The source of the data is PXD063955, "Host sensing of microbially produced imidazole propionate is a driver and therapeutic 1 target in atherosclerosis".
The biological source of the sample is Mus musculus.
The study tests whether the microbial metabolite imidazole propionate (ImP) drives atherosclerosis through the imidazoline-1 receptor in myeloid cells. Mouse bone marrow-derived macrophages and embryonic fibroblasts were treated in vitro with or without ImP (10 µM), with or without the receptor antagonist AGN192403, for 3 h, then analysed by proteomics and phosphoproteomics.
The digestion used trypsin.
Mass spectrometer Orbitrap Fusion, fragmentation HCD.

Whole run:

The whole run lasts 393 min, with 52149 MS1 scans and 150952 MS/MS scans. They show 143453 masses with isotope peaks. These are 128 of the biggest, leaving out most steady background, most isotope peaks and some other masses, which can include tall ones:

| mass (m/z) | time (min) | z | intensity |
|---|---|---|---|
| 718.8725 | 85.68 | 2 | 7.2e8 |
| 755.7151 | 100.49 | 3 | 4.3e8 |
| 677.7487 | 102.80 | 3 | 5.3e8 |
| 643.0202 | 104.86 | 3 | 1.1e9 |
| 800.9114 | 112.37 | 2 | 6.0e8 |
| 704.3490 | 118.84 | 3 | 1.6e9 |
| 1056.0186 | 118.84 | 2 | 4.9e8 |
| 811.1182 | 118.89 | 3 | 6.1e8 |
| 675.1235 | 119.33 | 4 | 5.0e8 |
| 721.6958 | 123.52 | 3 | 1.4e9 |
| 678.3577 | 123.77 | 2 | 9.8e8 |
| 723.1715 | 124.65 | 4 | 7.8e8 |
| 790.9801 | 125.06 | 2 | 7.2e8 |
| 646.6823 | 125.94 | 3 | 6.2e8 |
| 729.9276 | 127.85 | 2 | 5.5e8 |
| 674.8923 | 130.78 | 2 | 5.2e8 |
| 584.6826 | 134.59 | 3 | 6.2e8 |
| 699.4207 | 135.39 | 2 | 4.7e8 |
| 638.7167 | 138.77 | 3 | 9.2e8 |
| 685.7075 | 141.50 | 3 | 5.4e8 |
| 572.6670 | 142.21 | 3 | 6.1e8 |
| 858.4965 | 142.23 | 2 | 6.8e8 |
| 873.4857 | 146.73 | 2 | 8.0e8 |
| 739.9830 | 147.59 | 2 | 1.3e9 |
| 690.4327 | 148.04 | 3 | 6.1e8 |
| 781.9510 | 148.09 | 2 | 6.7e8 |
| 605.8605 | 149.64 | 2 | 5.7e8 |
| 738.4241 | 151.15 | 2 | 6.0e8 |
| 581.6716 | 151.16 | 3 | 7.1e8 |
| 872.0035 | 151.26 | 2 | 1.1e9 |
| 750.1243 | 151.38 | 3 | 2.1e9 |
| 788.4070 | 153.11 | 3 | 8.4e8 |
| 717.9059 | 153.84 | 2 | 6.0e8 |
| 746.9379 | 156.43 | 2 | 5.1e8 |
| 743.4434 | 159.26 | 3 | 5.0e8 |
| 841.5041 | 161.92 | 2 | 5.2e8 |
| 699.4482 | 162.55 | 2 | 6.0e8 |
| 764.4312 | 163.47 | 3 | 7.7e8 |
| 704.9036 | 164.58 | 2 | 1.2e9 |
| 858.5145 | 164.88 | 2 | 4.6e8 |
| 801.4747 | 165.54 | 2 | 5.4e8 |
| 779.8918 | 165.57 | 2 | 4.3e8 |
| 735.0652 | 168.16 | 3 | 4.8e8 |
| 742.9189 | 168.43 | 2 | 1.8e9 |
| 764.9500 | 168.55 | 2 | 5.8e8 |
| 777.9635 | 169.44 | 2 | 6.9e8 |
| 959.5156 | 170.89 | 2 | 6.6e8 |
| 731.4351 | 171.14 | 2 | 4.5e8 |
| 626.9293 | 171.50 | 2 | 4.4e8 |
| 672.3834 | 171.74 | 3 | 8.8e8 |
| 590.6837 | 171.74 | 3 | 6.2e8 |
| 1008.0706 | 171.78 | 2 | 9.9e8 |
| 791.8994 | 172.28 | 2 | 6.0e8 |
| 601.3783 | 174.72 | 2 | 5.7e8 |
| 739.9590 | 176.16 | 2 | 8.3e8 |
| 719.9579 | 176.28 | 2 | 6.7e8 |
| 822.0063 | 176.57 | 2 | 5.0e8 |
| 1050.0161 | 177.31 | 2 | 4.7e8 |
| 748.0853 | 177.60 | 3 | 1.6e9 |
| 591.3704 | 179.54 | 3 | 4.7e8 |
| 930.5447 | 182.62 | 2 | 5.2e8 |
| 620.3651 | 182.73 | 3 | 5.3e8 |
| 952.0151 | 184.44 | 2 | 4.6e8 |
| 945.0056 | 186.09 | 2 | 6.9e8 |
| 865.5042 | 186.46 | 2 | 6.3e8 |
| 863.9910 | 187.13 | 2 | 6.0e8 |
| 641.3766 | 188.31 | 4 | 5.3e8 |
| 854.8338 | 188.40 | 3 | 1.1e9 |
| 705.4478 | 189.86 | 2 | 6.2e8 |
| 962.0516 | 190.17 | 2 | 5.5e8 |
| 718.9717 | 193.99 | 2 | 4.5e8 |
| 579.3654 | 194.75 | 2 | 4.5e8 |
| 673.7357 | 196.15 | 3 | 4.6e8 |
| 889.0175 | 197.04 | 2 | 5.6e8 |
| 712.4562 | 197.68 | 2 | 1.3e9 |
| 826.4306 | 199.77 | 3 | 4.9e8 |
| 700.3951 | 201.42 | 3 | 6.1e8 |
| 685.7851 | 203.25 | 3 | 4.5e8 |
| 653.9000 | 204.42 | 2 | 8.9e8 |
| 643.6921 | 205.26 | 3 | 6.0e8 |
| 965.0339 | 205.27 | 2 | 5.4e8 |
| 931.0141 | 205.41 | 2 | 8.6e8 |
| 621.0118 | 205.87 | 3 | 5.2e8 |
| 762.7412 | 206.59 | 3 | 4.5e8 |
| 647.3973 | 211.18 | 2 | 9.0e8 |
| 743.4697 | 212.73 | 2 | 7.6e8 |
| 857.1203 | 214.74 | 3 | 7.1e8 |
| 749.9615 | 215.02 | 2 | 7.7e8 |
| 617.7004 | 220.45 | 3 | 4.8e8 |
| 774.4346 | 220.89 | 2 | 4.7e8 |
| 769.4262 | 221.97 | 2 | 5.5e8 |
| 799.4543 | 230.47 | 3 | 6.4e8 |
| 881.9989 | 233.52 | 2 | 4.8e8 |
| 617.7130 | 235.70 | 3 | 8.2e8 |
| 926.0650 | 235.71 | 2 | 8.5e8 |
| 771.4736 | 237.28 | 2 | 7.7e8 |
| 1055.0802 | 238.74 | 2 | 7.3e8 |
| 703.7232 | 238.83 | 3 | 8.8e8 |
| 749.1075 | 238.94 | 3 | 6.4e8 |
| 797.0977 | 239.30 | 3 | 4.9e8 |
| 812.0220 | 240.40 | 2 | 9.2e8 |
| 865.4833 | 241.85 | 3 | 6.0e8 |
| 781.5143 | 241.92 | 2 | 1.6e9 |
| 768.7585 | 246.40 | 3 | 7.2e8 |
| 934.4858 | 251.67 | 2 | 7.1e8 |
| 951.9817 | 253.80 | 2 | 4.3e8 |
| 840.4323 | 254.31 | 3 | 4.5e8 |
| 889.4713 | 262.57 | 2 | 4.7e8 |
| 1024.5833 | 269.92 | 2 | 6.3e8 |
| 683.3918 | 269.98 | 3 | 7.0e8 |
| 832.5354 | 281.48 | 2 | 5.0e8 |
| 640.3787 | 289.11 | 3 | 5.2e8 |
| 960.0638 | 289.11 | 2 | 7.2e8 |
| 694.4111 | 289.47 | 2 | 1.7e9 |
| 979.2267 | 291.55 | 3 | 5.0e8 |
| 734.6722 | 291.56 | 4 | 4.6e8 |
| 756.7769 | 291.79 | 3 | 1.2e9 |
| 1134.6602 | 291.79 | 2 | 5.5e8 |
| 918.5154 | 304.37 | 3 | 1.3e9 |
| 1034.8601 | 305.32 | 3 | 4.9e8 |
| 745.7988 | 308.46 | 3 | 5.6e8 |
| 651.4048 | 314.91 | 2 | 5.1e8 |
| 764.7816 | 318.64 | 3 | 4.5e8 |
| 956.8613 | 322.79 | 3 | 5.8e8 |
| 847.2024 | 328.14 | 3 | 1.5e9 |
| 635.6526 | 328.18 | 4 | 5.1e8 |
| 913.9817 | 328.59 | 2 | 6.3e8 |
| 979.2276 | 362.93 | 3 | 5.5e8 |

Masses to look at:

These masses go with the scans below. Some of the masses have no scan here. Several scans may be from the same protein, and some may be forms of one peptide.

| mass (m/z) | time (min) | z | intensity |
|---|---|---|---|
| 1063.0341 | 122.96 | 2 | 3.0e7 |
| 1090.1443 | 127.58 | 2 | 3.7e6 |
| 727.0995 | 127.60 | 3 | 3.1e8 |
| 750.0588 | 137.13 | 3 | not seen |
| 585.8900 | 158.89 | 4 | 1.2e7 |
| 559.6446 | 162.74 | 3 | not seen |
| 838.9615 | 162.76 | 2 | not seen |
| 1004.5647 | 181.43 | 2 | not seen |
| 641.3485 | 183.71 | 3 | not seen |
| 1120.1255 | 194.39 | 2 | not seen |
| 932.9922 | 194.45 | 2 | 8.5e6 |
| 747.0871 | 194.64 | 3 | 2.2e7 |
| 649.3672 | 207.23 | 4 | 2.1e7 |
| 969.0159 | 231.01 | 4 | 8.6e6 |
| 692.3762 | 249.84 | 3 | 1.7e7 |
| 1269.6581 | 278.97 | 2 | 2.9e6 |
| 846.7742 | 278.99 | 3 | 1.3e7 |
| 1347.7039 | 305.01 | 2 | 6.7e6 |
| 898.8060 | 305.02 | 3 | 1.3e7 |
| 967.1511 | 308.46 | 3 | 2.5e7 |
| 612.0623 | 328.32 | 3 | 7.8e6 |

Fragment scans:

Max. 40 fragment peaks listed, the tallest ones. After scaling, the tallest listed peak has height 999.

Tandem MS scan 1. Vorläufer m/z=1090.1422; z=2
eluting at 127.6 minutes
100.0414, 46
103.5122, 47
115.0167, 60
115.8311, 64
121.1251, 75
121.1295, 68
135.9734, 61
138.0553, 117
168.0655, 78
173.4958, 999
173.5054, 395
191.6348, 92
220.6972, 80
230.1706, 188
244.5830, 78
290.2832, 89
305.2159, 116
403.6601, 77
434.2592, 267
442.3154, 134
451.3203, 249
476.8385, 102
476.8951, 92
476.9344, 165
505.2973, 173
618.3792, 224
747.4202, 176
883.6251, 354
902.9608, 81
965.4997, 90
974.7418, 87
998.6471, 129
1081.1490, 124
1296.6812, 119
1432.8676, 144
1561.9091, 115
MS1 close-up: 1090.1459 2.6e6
Proposed peptides:
1) (+304.21)-EAIEGTYIDK(+304.21)K(+304.21) | very high, 99%
Protein: Small ribosomal subunit protein uS17 (Rps11, P62281)
Explained peaks:
m/z 883.6251: y_2+
m/z 434.2592: b_1+
m/z 451.3203: y_1+
m/z 618.3792: b_3+
m/z 747.4202: b_4+
m/z 505.2973: b_2+
m/z 1432.8676: y_7+
m/z 998.6471: y_3+
m/z 1081.1490: precursor-H2O++
m/z 1296.6812: b_9+
m/z 305.2159: whole tag
m/z 1561.9091: y_8+

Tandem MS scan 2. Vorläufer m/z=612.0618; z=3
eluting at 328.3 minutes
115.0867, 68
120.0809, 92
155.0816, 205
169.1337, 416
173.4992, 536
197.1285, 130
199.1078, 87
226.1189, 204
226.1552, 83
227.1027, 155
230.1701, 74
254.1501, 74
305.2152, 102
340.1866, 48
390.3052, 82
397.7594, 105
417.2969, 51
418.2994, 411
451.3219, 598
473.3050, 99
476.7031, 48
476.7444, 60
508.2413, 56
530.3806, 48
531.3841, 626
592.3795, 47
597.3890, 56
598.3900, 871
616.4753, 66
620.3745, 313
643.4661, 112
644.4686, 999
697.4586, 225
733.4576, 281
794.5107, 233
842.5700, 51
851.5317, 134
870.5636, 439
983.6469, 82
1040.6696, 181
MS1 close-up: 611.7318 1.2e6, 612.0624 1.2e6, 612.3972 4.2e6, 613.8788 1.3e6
Proposed peptides:
1) (+304.21)-LILPELGPVFK(+304.21) | very high, 99%
Protein: SCY1-like protein 2 (Scyl2, Q8CFE4)
Explained peaks:
m/z 644.4686: b_3+
m/z 598.3900: y_2+
m/z 531.3841: b_2+
m/z 451.3219: y_1+
m/z 870.5636: b_5+
m/z 169.1337: internal PV-CO
m/z 418.2994: b_1+
m/z 794.5107: y_4+
m/z 697.4586: y_3+
m/z 155.0816: internal GP
m/z 1040.6696: b_7+
m/z 227.1027: internal PE
m/z 851.5317: y_5+
m/z 197.1285: internal PV
m/z 397.7594: y_4++
m/z 305.2152: whole tag
m/z 120.0809: imm(F)
m/z 199.1078: internal PE-CO
m/z 983.6469: b_6+
m/z 390.3052: a_1+
m/z 254.1501: internal GPV
m/z 616.4753: a_3+
m/z 842.5700: a_5+
m/z 340.1866: internal LPE

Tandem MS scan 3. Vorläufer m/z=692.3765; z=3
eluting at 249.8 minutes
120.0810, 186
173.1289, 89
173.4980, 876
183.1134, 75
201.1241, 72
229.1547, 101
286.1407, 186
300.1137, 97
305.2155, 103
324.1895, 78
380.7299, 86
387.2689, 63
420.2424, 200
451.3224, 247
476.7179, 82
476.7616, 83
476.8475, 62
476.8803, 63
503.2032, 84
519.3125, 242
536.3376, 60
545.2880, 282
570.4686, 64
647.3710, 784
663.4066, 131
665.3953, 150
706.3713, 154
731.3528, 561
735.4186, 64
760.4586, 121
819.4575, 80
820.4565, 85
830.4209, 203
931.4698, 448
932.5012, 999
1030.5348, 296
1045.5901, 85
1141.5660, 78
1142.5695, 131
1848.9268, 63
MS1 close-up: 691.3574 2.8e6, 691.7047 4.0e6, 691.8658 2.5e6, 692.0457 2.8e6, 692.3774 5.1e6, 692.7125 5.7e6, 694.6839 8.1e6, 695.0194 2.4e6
Proposed peptides:
1) (+304.21)-DVQIGDIVTVGEC(+57.02)RPL | very high, 99%
Protein: Small ribosomal subunit protein uS17 (Rps11, P62281)
Explained peaks:
m/z 932.5012: b_6+
m/z 647.3710: b_3+
m/z 731.3528: y_6+
m/z 931.4698: y_8+
m/z 1030.5348: y_9+
m/z 545.2880: y_4+
m/z 519.3125: b_2+
m/z 830.4209: y_7+
m/z 420.2424: b_1+
m/z 286.1407: internal IGD
m/z 706.3713: y_13-NH3++
m/z 760.4586: b_4+
m/z 305.2155: whole tag
m/z 229.1547: y_2+
m/z 173.1289: internal VT-CO
m/z 1045.5901: b_7+
m/z 503.2032: internal GEC(+57.02)R
m/z 183.1134: internal VT-H2O
m/z 201.1241: internal VT

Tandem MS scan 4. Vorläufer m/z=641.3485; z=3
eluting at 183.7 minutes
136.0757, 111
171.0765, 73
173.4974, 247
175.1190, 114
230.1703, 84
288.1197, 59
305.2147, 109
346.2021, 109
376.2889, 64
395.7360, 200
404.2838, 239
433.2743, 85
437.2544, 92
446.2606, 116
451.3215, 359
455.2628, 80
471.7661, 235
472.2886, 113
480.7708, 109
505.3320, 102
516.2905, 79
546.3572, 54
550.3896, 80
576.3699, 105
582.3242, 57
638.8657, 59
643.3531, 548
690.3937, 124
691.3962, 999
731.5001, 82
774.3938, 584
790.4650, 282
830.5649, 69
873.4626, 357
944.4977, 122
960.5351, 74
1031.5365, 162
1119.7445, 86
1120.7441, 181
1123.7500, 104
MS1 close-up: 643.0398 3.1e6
Proposed peptides:
1) (+304.21)-VTADVTSAVMGNPVTR | very high, 99%
Protein: SCY1-like protein 2 (Scyl2, Q8CFE4)
Explained peaks:
m/z 691.3962: b_4+
m/z 774.3938: y_7+
m/z 643.3531: y_6+
m/z 873.4626: y_8+
m/z 790.4650: b_5+
m/z 404.2838: b_1+
m/z 1031.5365: y_10+
m/z 944.4977: y_9+
m/z 175.1190: y_1+
m/z 472.2886: y_4+
m/z 305.2147: whole tag
m/z 576.3699: b_3+
m/z 505.3320: b_2+
m/z 455.2628: y_4-NH3+
m/z 960.5351: b_7-H2O+
m/z 376.2889: a_1+
m/z 288.1197: internal TAD

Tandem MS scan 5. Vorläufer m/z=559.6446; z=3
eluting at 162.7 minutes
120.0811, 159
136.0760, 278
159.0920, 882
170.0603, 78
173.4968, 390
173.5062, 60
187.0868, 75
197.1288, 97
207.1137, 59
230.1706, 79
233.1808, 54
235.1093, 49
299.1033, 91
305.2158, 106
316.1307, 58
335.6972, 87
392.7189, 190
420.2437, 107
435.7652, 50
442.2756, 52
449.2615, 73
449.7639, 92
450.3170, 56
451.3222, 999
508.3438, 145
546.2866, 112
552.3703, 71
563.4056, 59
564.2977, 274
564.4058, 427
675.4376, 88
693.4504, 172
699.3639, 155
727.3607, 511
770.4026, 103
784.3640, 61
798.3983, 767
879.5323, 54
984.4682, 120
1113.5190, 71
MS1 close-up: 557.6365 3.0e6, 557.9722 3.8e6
Proposed peptides:
1) (+304.21)-DGSYAWEIK(+304.21) | very high, 99%
Protein: LRP chaperone MESD (Mesd, Q9ERE7)
Explained peaks:
m/z 451.3222: y_1+
m/z 159.0920: imm(W)
m/z 798.3983: b_5+
m/z 727.3607: b_4+
m/z 564.4058: y_2+
m/z 136.0760: imm(Y)
m/z 564.2977: b_3+
m/z 693.4504: y_3+
m/z 699.3639: a_4+
m/z 546.2866: b_3-H2O+
m/z 420.2437: b_1+
m/z 305.2158: whole tag
m/z 770.4026: a_5+
m/z 675.4376: y_3-H2O+
m/z 1113.5190: b_7+
m/z 207.1137: internal YA-CO
m/z 316.1307: internal WE
m/z 879.5323: y_4+
m/z 235.1093: internal YA

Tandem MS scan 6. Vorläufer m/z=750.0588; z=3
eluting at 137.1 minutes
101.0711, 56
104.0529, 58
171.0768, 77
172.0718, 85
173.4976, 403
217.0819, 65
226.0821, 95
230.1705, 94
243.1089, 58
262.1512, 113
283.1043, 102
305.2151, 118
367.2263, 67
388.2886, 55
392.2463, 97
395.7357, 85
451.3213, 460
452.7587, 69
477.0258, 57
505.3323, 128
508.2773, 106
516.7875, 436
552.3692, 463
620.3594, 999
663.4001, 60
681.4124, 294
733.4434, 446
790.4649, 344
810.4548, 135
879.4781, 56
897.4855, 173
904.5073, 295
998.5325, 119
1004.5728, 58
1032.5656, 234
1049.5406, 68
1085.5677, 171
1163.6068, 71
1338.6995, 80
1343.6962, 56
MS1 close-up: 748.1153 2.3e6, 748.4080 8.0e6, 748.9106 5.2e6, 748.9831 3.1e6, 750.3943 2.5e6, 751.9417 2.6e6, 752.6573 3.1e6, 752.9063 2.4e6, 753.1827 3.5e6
Proposed peptides:
1) (+304.21)-SLDIGNQMSTSEETK(+304.21) | very high, 99%
Protein: SCY1-like protein 2 (Scyl2, Q8CFE4)
Explained peaks:
m/z 620.3594: b_3+
m/z 552.3692: y_2+
m/z 451.3213: y_1+
m/z 733.4434: b_4+
m/z 790.4649: b_5+
m/z 904.5073: b_6+
m/z 681.4124: y_3+
m/z 1032.5656: b_7+
m/z 897.4855: y_5+
m/z 1085.5677: y_7+
m/z 810.4548: y_4+
m/z 505.3323: b_2+
m/z 998.5325: y_6+
m/z 305.2151: whole tag
m/z 392.2463: b_1+
m/z 172.0718: internal GN
m/z 1163.6068: b_8+
m/z 217.0819: internal SE
m/z 663.4001: y_3-H2O+
m/z 104.0529: imm(M)
m/z 243.1089: internal NQ
m/z 1004.5728: a_7+
m/z 101.0711: imm(Q)
m/z 879.4781: y_5-H2O+

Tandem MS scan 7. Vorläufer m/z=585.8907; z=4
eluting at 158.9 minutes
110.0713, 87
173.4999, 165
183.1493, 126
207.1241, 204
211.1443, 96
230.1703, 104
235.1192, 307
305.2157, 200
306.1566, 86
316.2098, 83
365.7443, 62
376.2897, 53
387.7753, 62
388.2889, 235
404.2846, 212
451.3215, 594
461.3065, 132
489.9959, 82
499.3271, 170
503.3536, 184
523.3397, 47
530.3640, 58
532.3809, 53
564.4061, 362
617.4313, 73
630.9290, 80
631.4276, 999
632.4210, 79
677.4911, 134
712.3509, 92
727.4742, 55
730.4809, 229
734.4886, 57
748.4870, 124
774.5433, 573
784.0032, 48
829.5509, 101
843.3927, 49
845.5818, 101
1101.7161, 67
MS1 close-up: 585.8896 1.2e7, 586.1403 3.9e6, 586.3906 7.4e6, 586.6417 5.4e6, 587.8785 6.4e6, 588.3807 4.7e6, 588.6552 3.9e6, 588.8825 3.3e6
Proposed peptides:
1) (+304.21)-VVQVVK(+304.21)PHAPLIK(+304.21) | very high, 99%
Protein: Alpha-ketoglutarate dehydrogenase component 4 (Kgd4, Q9CQX8)
Explained peaks:
m/z 631.4276: b_6++
m/z 451.3215: y_1+
m/z 774.5433: y_4+
m/z 564.4061: y_2+
m/z 235.1192: internal PH
m/z 730.4809: b_4+
m/z 404.2846: b_1+
m/z 207.1241: internal PH-CO
m/z 305.2157: whole tag
m/z 503.3536: b_2+
m/z 499.3271: b_8+++
m/z 677.4911: y_3+
m/z 183.1493: internal PL-CO
m/z 748.4870: b_8++
m/z 829.5509: b_5+
m/z 845.5818: y_5+
m/z 211.1443: internal PL
m/z 110.0713: imm(H)
m/z 306.1566: internal PHA
m/z 387.7753: y_4++
m/z 530.3640: internal K(+304.21)P
m/z 376.2897: a_1+
m/z 532.3809: internal VK(+304.21)
m/z 784.0032: b_9++

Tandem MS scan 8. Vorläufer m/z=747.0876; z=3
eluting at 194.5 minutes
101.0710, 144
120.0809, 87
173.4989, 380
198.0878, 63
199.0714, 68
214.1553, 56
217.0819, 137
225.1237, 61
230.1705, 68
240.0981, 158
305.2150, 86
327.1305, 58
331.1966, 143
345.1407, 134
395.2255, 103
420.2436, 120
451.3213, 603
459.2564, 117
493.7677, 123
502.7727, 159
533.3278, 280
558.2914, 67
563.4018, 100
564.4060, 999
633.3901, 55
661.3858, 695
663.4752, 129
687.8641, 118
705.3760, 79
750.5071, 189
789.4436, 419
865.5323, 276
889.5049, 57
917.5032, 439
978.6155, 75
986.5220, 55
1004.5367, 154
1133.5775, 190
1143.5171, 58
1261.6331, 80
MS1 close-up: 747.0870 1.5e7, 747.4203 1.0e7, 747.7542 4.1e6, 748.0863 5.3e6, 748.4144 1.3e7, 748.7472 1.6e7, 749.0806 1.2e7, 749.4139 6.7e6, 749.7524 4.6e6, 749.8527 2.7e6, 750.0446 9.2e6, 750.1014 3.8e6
Proposed peptides:
1) (+304.21)-DLQQQSEQLDSVLK(+304.21) | very high, 99%
Protein: Synaptosomal-associated protein 47 (Snap47, Q8R570)
Explained peaks:
m/z 564.4060: y_2+
m/z 661.3858: b_3+
m/z 451.3213: y_1+
m/z 917.5032: b_5+
m/z 789.4436: b_4+
m/z 533.3278: b_2+
m/z 865.5323: y_5+
m/z 1133.5775: b_7+
m/z 750.5071: y_4+
m/z 1004.5367: b_6+
m/z 101.0710: imm(Q)
m/z 217.0819: internal SE
m/z 345.1407: internal QSE
m/z 663.4752: y_3+
m/z 420.2436: b_1+
m/z 305.2150: whole tag
m/z 1261.6331: b_8+
m/z 978.6155: y_6+
m/z 199.0714: internal SE-H2O
m/z 327.1305: internal QSE-H2O
m/z 889.5049: a_5+
m/z 633.3901: a_3+
m/z 986.5220: b_6-H2O+

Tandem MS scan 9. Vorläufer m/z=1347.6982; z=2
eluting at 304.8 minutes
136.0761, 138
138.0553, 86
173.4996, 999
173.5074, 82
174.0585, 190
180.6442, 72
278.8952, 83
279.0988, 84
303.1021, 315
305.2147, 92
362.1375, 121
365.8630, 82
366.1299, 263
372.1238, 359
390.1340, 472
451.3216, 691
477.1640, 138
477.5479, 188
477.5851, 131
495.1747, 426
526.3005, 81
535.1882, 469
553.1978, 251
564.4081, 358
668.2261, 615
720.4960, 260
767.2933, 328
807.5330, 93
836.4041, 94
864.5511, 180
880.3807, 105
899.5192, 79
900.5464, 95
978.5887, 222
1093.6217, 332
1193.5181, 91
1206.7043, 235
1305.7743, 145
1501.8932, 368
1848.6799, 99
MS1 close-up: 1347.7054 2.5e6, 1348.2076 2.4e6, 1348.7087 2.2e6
Proposed peptides:
1) (+42.01)-MESYDVIANQPVVIDNGSGVIK(+304.21) | very high, 99%
Protein: Alpha-centractin (Actr1a, P61164)
Explained peaks:
m/z 451.3216: y_1+
m/z 668.2261: b_5+
m/z 390.1340: b_3+
m/z 535.1882: b_4-H2O+
m/z 495.1747: internal ESYD
m/z 1501.8932: y_12+
m/z 372.1238: b_3-H2O+
m/z 564.4081: y_2+
m/z 1093.6217: y_8+
m/z 767.2933: b_6+
m/z 303.1021: b_2+
m/z 366.1299: internal SYD
m/z 720.4960: y_4+
m/z 553.1978: b_4+
m/z 1206.7043: y_9+
m/z 978.5887: y_7+
m/z 174.0585: b_1+
m/z 864.5511: y_6+
m/z 1305.7743: y_10+
m/z 136.0761: imm(Y)
m/z 362.1375: a_3+
m/z 880.3807: b_7+
m/z 807.5330: y_5+
m/z 305.2147: whole tag
m/z 1193.5181: b_10+
m/z 279.0988: internal YD

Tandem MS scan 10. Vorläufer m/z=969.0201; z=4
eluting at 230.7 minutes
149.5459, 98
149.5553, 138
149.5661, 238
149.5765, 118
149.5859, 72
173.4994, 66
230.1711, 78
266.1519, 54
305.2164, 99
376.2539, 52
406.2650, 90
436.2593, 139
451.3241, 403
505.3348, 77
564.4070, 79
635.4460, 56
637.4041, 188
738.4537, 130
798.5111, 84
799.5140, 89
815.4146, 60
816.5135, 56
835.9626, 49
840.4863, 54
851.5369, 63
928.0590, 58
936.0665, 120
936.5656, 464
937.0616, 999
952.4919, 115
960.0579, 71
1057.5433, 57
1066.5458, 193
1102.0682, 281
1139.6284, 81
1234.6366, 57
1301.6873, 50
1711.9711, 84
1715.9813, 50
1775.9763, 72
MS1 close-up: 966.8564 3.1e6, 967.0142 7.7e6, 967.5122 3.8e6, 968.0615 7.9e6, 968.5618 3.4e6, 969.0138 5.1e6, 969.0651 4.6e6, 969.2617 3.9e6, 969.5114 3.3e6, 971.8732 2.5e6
Proposed peptides:
1) (+304.21)-MPTFESEETK(+304.21)DVEAPPAPQNSQLTWK(+304.21) | high, 90%
Protein: Striatin-3 (Strn3, Q9ERG2)
Explained peaks:
m/z 451.3241: y_1+
m/z 1102.0682: b_14++
m/z 1066.5458: b_13++
m/z 637.4041: y_2+
m/z 436.2593: b_1+
m/z 738.4537: y_3+
m/z 952.4919: b_11++
m/z 305.2164: whole tag
m/z 851.5369: y_4+
m/z 1234.6366: b_17++
m/z 1057.5433: b_13-H2O++
m/z 266.1519: internal APP
m/z 835.9626: y_12++

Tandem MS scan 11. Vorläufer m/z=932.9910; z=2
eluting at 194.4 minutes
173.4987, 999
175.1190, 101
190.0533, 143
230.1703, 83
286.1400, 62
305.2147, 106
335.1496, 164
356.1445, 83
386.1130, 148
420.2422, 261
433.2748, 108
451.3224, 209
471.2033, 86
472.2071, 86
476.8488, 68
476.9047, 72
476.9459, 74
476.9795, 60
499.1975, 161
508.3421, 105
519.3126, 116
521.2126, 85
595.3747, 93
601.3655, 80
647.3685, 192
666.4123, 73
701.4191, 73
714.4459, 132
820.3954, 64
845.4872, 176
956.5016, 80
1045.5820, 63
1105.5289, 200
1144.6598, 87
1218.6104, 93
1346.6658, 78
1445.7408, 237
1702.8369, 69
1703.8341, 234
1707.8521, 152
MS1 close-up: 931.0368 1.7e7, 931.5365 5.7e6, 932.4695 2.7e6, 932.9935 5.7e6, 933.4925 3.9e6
Relative to scan 3, this peptide measures about 210.14 Da lighter. Recurring here: scan 3's b_1+, b_2+, b_3+ and b_7+. Shifted by that mass: scan 3's y_4+ to 335.1496 (y_2+ here), y_6+ to 521.2126 (y_4+ here), y_9+ to 820.3954 (y_7+ here).
Proposed peptides:
1) (+304.21)-DVQIGDIVTVGEC(+57.02)R | very high, 99%
Protein: Small ribosomal subunit protein uS17 (Rps11, P62281)
Explained peaks:
m/z 420.2422: b_1+
m/z 1445.7408: y_13+
m/z 1105.5289: y_10+
m/z 647.3685: b_3+
m/z 335.1496: y_2+
m/z 519.3126: b_2+
m/z 305.2147: whole tag
m/z 175.1190: y_1+
m/z 1218.6104: y_11+
m/z 1144.6598: b_8+
m/z 521.2126: y_4+
m/z 1346.6658: y_12+
m/z 820.3954: y_7+
m/z 1045.5820: b_7+
m/z 286.1400: internal IGD

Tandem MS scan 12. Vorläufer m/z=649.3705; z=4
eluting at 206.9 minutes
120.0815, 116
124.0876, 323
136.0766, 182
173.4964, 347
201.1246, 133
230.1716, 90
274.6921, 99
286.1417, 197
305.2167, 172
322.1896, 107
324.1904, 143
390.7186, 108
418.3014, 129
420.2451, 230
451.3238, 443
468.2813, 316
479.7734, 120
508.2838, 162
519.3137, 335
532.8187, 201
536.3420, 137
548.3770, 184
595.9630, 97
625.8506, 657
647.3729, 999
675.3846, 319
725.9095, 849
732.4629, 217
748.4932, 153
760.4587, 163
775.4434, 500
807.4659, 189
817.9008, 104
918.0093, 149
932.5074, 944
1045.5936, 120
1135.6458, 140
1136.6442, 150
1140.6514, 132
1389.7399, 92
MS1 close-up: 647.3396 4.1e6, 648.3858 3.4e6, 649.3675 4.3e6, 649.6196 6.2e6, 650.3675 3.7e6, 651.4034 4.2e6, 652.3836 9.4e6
Relative to scan 3, this peptide measures about 519.35 Da heavier. Shared peaks include that scan's b_1+, b_2+, b_3+, b_4+, b_6+ and b_7+. Shifted by that mass: that scan's y_2+ to 748.4932 (y_4+ here).
Proposed peptides:
1) (+304.21)-DVQIGDIVTVGEC(+57.02)RPLSK(+304.21) | very high, 99%
Protein: Small ribosomal subunit protein uS17 (Rps11, P62281)
Explained peaks:
m/z 647.3729: b_3+
m/z 932.5074: b_6+
m/z 725.9095: y_10++
m/z 625.8506: y_8++
m/z 775.4434: y_11++
m/z 451.3238: y_1+
m/z 519.3137: b_2+
m/z 675.3846: y_9++
m/z 420.2451: b_1+
m/z 732.4629: a_4+
m/z 532.8187: y_6++
m/z 286.1417: internal IGD
m/z 305.2167: whole tag
m/z 760.4587: b_4+
m/z 748.4932: y_4+
m/z 918.0093: y_14++
m/z 201.1246: internal VT
m/z 1045.5936: b_7+

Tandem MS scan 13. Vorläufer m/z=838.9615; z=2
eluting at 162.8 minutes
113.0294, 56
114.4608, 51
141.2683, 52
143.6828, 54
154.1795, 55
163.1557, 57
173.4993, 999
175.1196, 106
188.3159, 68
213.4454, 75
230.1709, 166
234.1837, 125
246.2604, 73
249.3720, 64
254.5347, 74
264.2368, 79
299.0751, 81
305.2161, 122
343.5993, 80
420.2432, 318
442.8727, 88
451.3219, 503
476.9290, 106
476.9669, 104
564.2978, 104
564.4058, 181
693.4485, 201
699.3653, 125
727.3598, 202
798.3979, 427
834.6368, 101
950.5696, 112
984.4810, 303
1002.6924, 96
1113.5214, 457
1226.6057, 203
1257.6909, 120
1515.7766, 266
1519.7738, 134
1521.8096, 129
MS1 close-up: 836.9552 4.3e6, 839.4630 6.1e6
Same neutral mass as scan 5, in a different charge state and at about the same time. Shared peaks include that scan's b_1+, b_3+, b_4+, b_5+, b_7+, y_1+, y_2+ and y_3+.
Proposed peptides:
1) (+304.21)-DGSYAWEIK(+304.21) | very high, 99%
Protein: LRP chaperone MESD (Mesd, Q9ERE7)
Explained peaks:
m/z 451.3219: y_1+
m/z 1113.5214: b_7+
m/z 798.3979: b_5+
m/z 420.2432: b_1+
m/z 984.4810: b_6+
m/z 1226.6057: b_8+
m/z 727.3598: b_4+
m/z 693.4485: y_3+
m/z 564.4058: y_2+
m/z 699.3653: a_4+
m/z 305.2161: whole tag
m/z 1257.6909: y_8+
m/z 950.5696: y_5+
m/z 564.2978: b_3+

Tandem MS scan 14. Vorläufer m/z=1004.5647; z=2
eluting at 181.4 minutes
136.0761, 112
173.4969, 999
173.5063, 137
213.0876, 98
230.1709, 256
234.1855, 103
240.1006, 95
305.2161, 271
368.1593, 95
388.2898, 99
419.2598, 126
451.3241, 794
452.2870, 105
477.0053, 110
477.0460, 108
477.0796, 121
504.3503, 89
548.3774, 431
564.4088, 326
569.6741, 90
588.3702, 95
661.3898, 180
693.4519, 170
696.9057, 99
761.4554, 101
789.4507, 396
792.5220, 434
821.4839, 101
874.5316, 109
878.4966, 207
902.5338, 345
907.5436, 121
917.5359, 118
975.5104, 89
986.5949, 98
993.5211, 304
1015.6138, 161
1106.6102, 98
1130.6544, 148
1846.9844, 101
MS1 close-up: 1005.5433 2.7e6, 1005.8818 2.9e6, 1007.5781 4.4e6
Proposed peptides:
1) (+304.21)-NLEQILN(+0.98)GGESPK(+304.21) | very high, 99%
Protein: Striatin-3 (Strn3, Q9ERG2)
Explained peaks:
m/z 451.3241: y_1+
m/z 548.3774: y_2+
m/z 789.4507: b_4+
m/z 902.5338: b_5+
m/z 993.5211: y_7+
m/z 305.2161: whole tag
m/z 878.4966: y_6+
m/z 661.3898: b_3+
m/z 1015.6138: b_6+
m/z 1130.6544: b_7+
m/z 419.2598: b_1+
m/z 761.4554: a_4+
m/z 821.4839: y_5+
m/z 1106.6102: y_8+
m/z 504.3503: a_2+
m/z 975.5104: y_7-H2O+

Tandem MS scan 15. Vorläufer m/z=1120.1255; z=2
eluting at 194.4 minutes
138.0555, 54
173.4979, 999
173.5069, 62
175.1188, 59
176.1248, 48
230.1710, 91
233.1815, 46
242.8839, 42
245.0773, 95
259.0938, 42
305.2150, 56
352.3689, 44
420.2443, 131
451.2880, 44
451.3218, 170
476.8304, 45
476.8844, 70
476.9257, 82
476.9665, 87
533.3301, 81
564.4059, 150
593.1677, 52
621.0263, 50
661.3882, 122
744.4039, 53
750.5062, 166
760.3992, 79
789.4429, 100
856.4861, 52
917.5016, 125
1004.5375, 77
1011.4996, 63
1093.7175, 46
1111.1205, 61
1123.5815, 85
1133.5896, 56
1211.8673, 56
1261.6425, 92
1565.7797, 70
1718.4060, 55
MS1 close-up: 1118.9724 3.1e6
The same neutral mass as scan 8, at another charge and at about the same time. The peaks in common include that scan's b_4+, b_5+, b_6+, b_7+, b_8+, y_1+, y_2+ and y_4+.
Proposed peptides:
1) (+304.21)-DLQQQSEQLDSVLK(+304.21) | very high, 99%
Protein: Synaptosomal-associated protein 47 (Snap47, Q8R570)
Explained peaks:
m/z 451.3218: y_1+
m/z 750.5062: y_4+
m/z 564.4059: y_2+
m/z 420.2443: b_1+
m/z 917.5016: b_5+
m/z 661.3882: b_3+
m/z 789.4429: b_4+
m/z 1261.6425: b_8+
m/z 533.3301: b_2+
m/z 1004.5375: b_6+
m/z 1111.1205: precursor-H2O++
m/z 1133.5896: b_7+
m/z 305.2150: whole tag

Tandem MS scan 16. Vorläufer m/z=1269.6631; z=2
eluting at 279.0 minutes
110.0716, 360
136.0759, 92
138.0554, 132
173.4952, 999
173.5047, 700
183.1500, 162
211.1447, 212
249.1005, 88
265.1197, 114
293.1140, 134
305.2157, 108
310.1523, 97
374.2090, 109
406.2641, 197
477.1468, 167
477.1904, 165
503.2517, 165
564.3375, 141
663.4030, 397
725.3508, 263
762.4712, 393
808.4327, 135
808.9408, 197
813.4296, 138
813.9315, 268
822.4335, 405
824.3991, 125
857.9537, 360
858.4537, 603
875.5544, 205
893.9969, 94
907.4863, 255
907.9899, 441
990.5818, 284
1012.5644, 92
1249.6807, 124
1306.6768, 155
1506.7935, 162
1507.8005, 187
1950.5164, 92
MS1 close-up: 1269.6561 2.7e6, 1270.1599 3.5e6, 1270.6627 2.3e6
Proposed peptides:
1) (+304.21)-TTGVVLDSGDGVTHAVPIYEGF | very high, 99%
Protein: Alpha-centractin (Actr1a, P61164) (or a close relative)
Explained peaks:
m/z 858.4537: b_15++ iso1
m/z 907.9899: b_16++ iso1
m/z 822.4335: b_14++
m/z 663.4030: b_4+
m/z 762.4712: b_5+
m/z 857.9537: b_15++
m/z 110.0716: imm(H)
m/z 990.5818: b_7+
m/z 813.9315: b_14-H2O++ iso1
m/z 725.3508: y_6+
m/z 907.4863: b_16++
m/z 211.1447: internal PI
m/z 875.5544: b_6+
m/z 406.2641: b_1+
m/z 1507.8005: b_13+ iso1
m/z 503.2517: internal PIYE
m/z 183.1500: internal PI-CO
m/z 1506.7935: b_13+
m/z 1306.6768: b_11+
m/z 564.3375: b_3+
m/z 813.4296: b_14-H2O++
m/z 293.1140: internal YE
m/z 265.1197: internal YE-CO
m/z 374.2090: internal PIY
m/z 305.2157: whole tag
m/z 310.1523: internal THA
m/z 136.0759: imm(Y)
m/z 1012.5644: b_18++

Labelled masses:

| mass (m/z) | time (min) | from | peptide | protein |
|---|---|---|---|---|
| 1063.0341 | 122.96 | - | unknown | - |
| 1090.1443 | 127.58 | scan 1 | (+304.21)-EAIEGTYIDK(+304.21)K(+304.21) | Rps11 |
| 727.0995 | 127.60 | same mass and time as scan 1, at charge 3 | (+304.21)-EAIEGTYIDK(+304.21)K(+304.21) | Rps11 |
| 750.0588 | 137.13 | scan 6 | (+304.21)-SLDIGNQMSTSEETK(+304.21) | Scyl2 |
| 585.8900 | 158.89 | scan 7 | (+304.21)-VVQVVK(+304.21)PHAPLIK(+304.21) | Kgd4 |
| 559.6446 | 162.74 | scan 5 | (+304.21)-DGSYAWEIK(+304.21) | Mesd |
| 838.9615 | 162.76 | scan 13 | (+304.21)-DGSYAWEIK(+304.21) | Mesd |
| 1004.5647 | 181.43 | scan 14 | (+304.21)-NLEQILN(+0.98)GGESPK(+304.21) | Strn3 |
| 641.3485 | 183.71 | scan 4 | (+304.21)-VTADVTSAVMGNPVTR | Scyl2 |
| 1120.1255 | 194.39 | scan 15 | (+304.21)-DLQQQSEQLDSVLK(+304.21) | Snap47 |
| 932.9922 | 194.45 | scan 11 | (+304.21)-DVQIGDIVTVGEC(+57.02)R | Rps11 |
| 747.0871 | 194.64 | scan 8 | (+304.21)-DLQQQSEQLDSVLK(+304.21) | Snap47 |
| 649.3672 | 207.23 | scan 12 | (+304.21)-DVQIGDIVTVGEC(+57.02)RPLSK(+304.21) | Rps11 |
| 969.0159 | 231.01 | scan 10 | (+304.21)-MPTFESEETK(+304.21)DVEAPPAPQNSQLTWK(+304.21) | Strn3 |
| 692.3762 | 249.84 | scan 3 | (+304.21)-DVQIGDIVTVGEC(+57.02)RPL | Rps11 |
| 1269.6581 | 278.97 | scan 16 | (+304.21)-TTGVVLDSGDGVTHAVPIYEGF | Actr1a (or a close relative) |
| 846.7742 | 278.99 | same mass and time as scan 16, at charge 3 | (+304.21)-TTGVVLDSGDGVTHAVPIYEGF | Actr1a (or a close relative) |
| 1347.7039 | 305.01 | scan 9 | (+42.01)-MESYDVIANQPVVIDNGSGVIK(+304.21) | Actr1a |
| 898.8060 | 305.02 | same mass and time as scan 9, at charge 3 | (+42.01)-MESYDVIANQPVVIDNGSGVIK(+304.21) | Actr1a |
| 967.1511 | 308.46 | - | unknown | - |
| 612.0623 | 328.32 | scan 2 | (+304.21)-LILPELGPVFK(+304.21) | Scyl2 |

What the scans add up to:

- Scans 1, 3, 11 and 12: 4 peptides of Small ribosomal subunit protein uS17 (Rps11, P62281). These scans cover residues 49-59 and 119-136 of its 158 residues.
- Scans 2, 4 and 6: 3 peptides of SCY1-like protein 2 (Scyl2, Q8CFE4). These scans cover residues 15-30, 408-418 and 622-636 of its 930 residues.
- Scans 9 and 16: 2 peptides of Alpha-centractin (Actr1a, P61164). These scans cover residues 1-22 and 153-174 of its 376 residues. 1 of the peptides could also come from a close relative.
- Scans 10 and 14: 2 peptides of Striatin-3 (Strn3, Q9ERG2). These scans cover residues 148-173 and 219-231 of its 796 residues.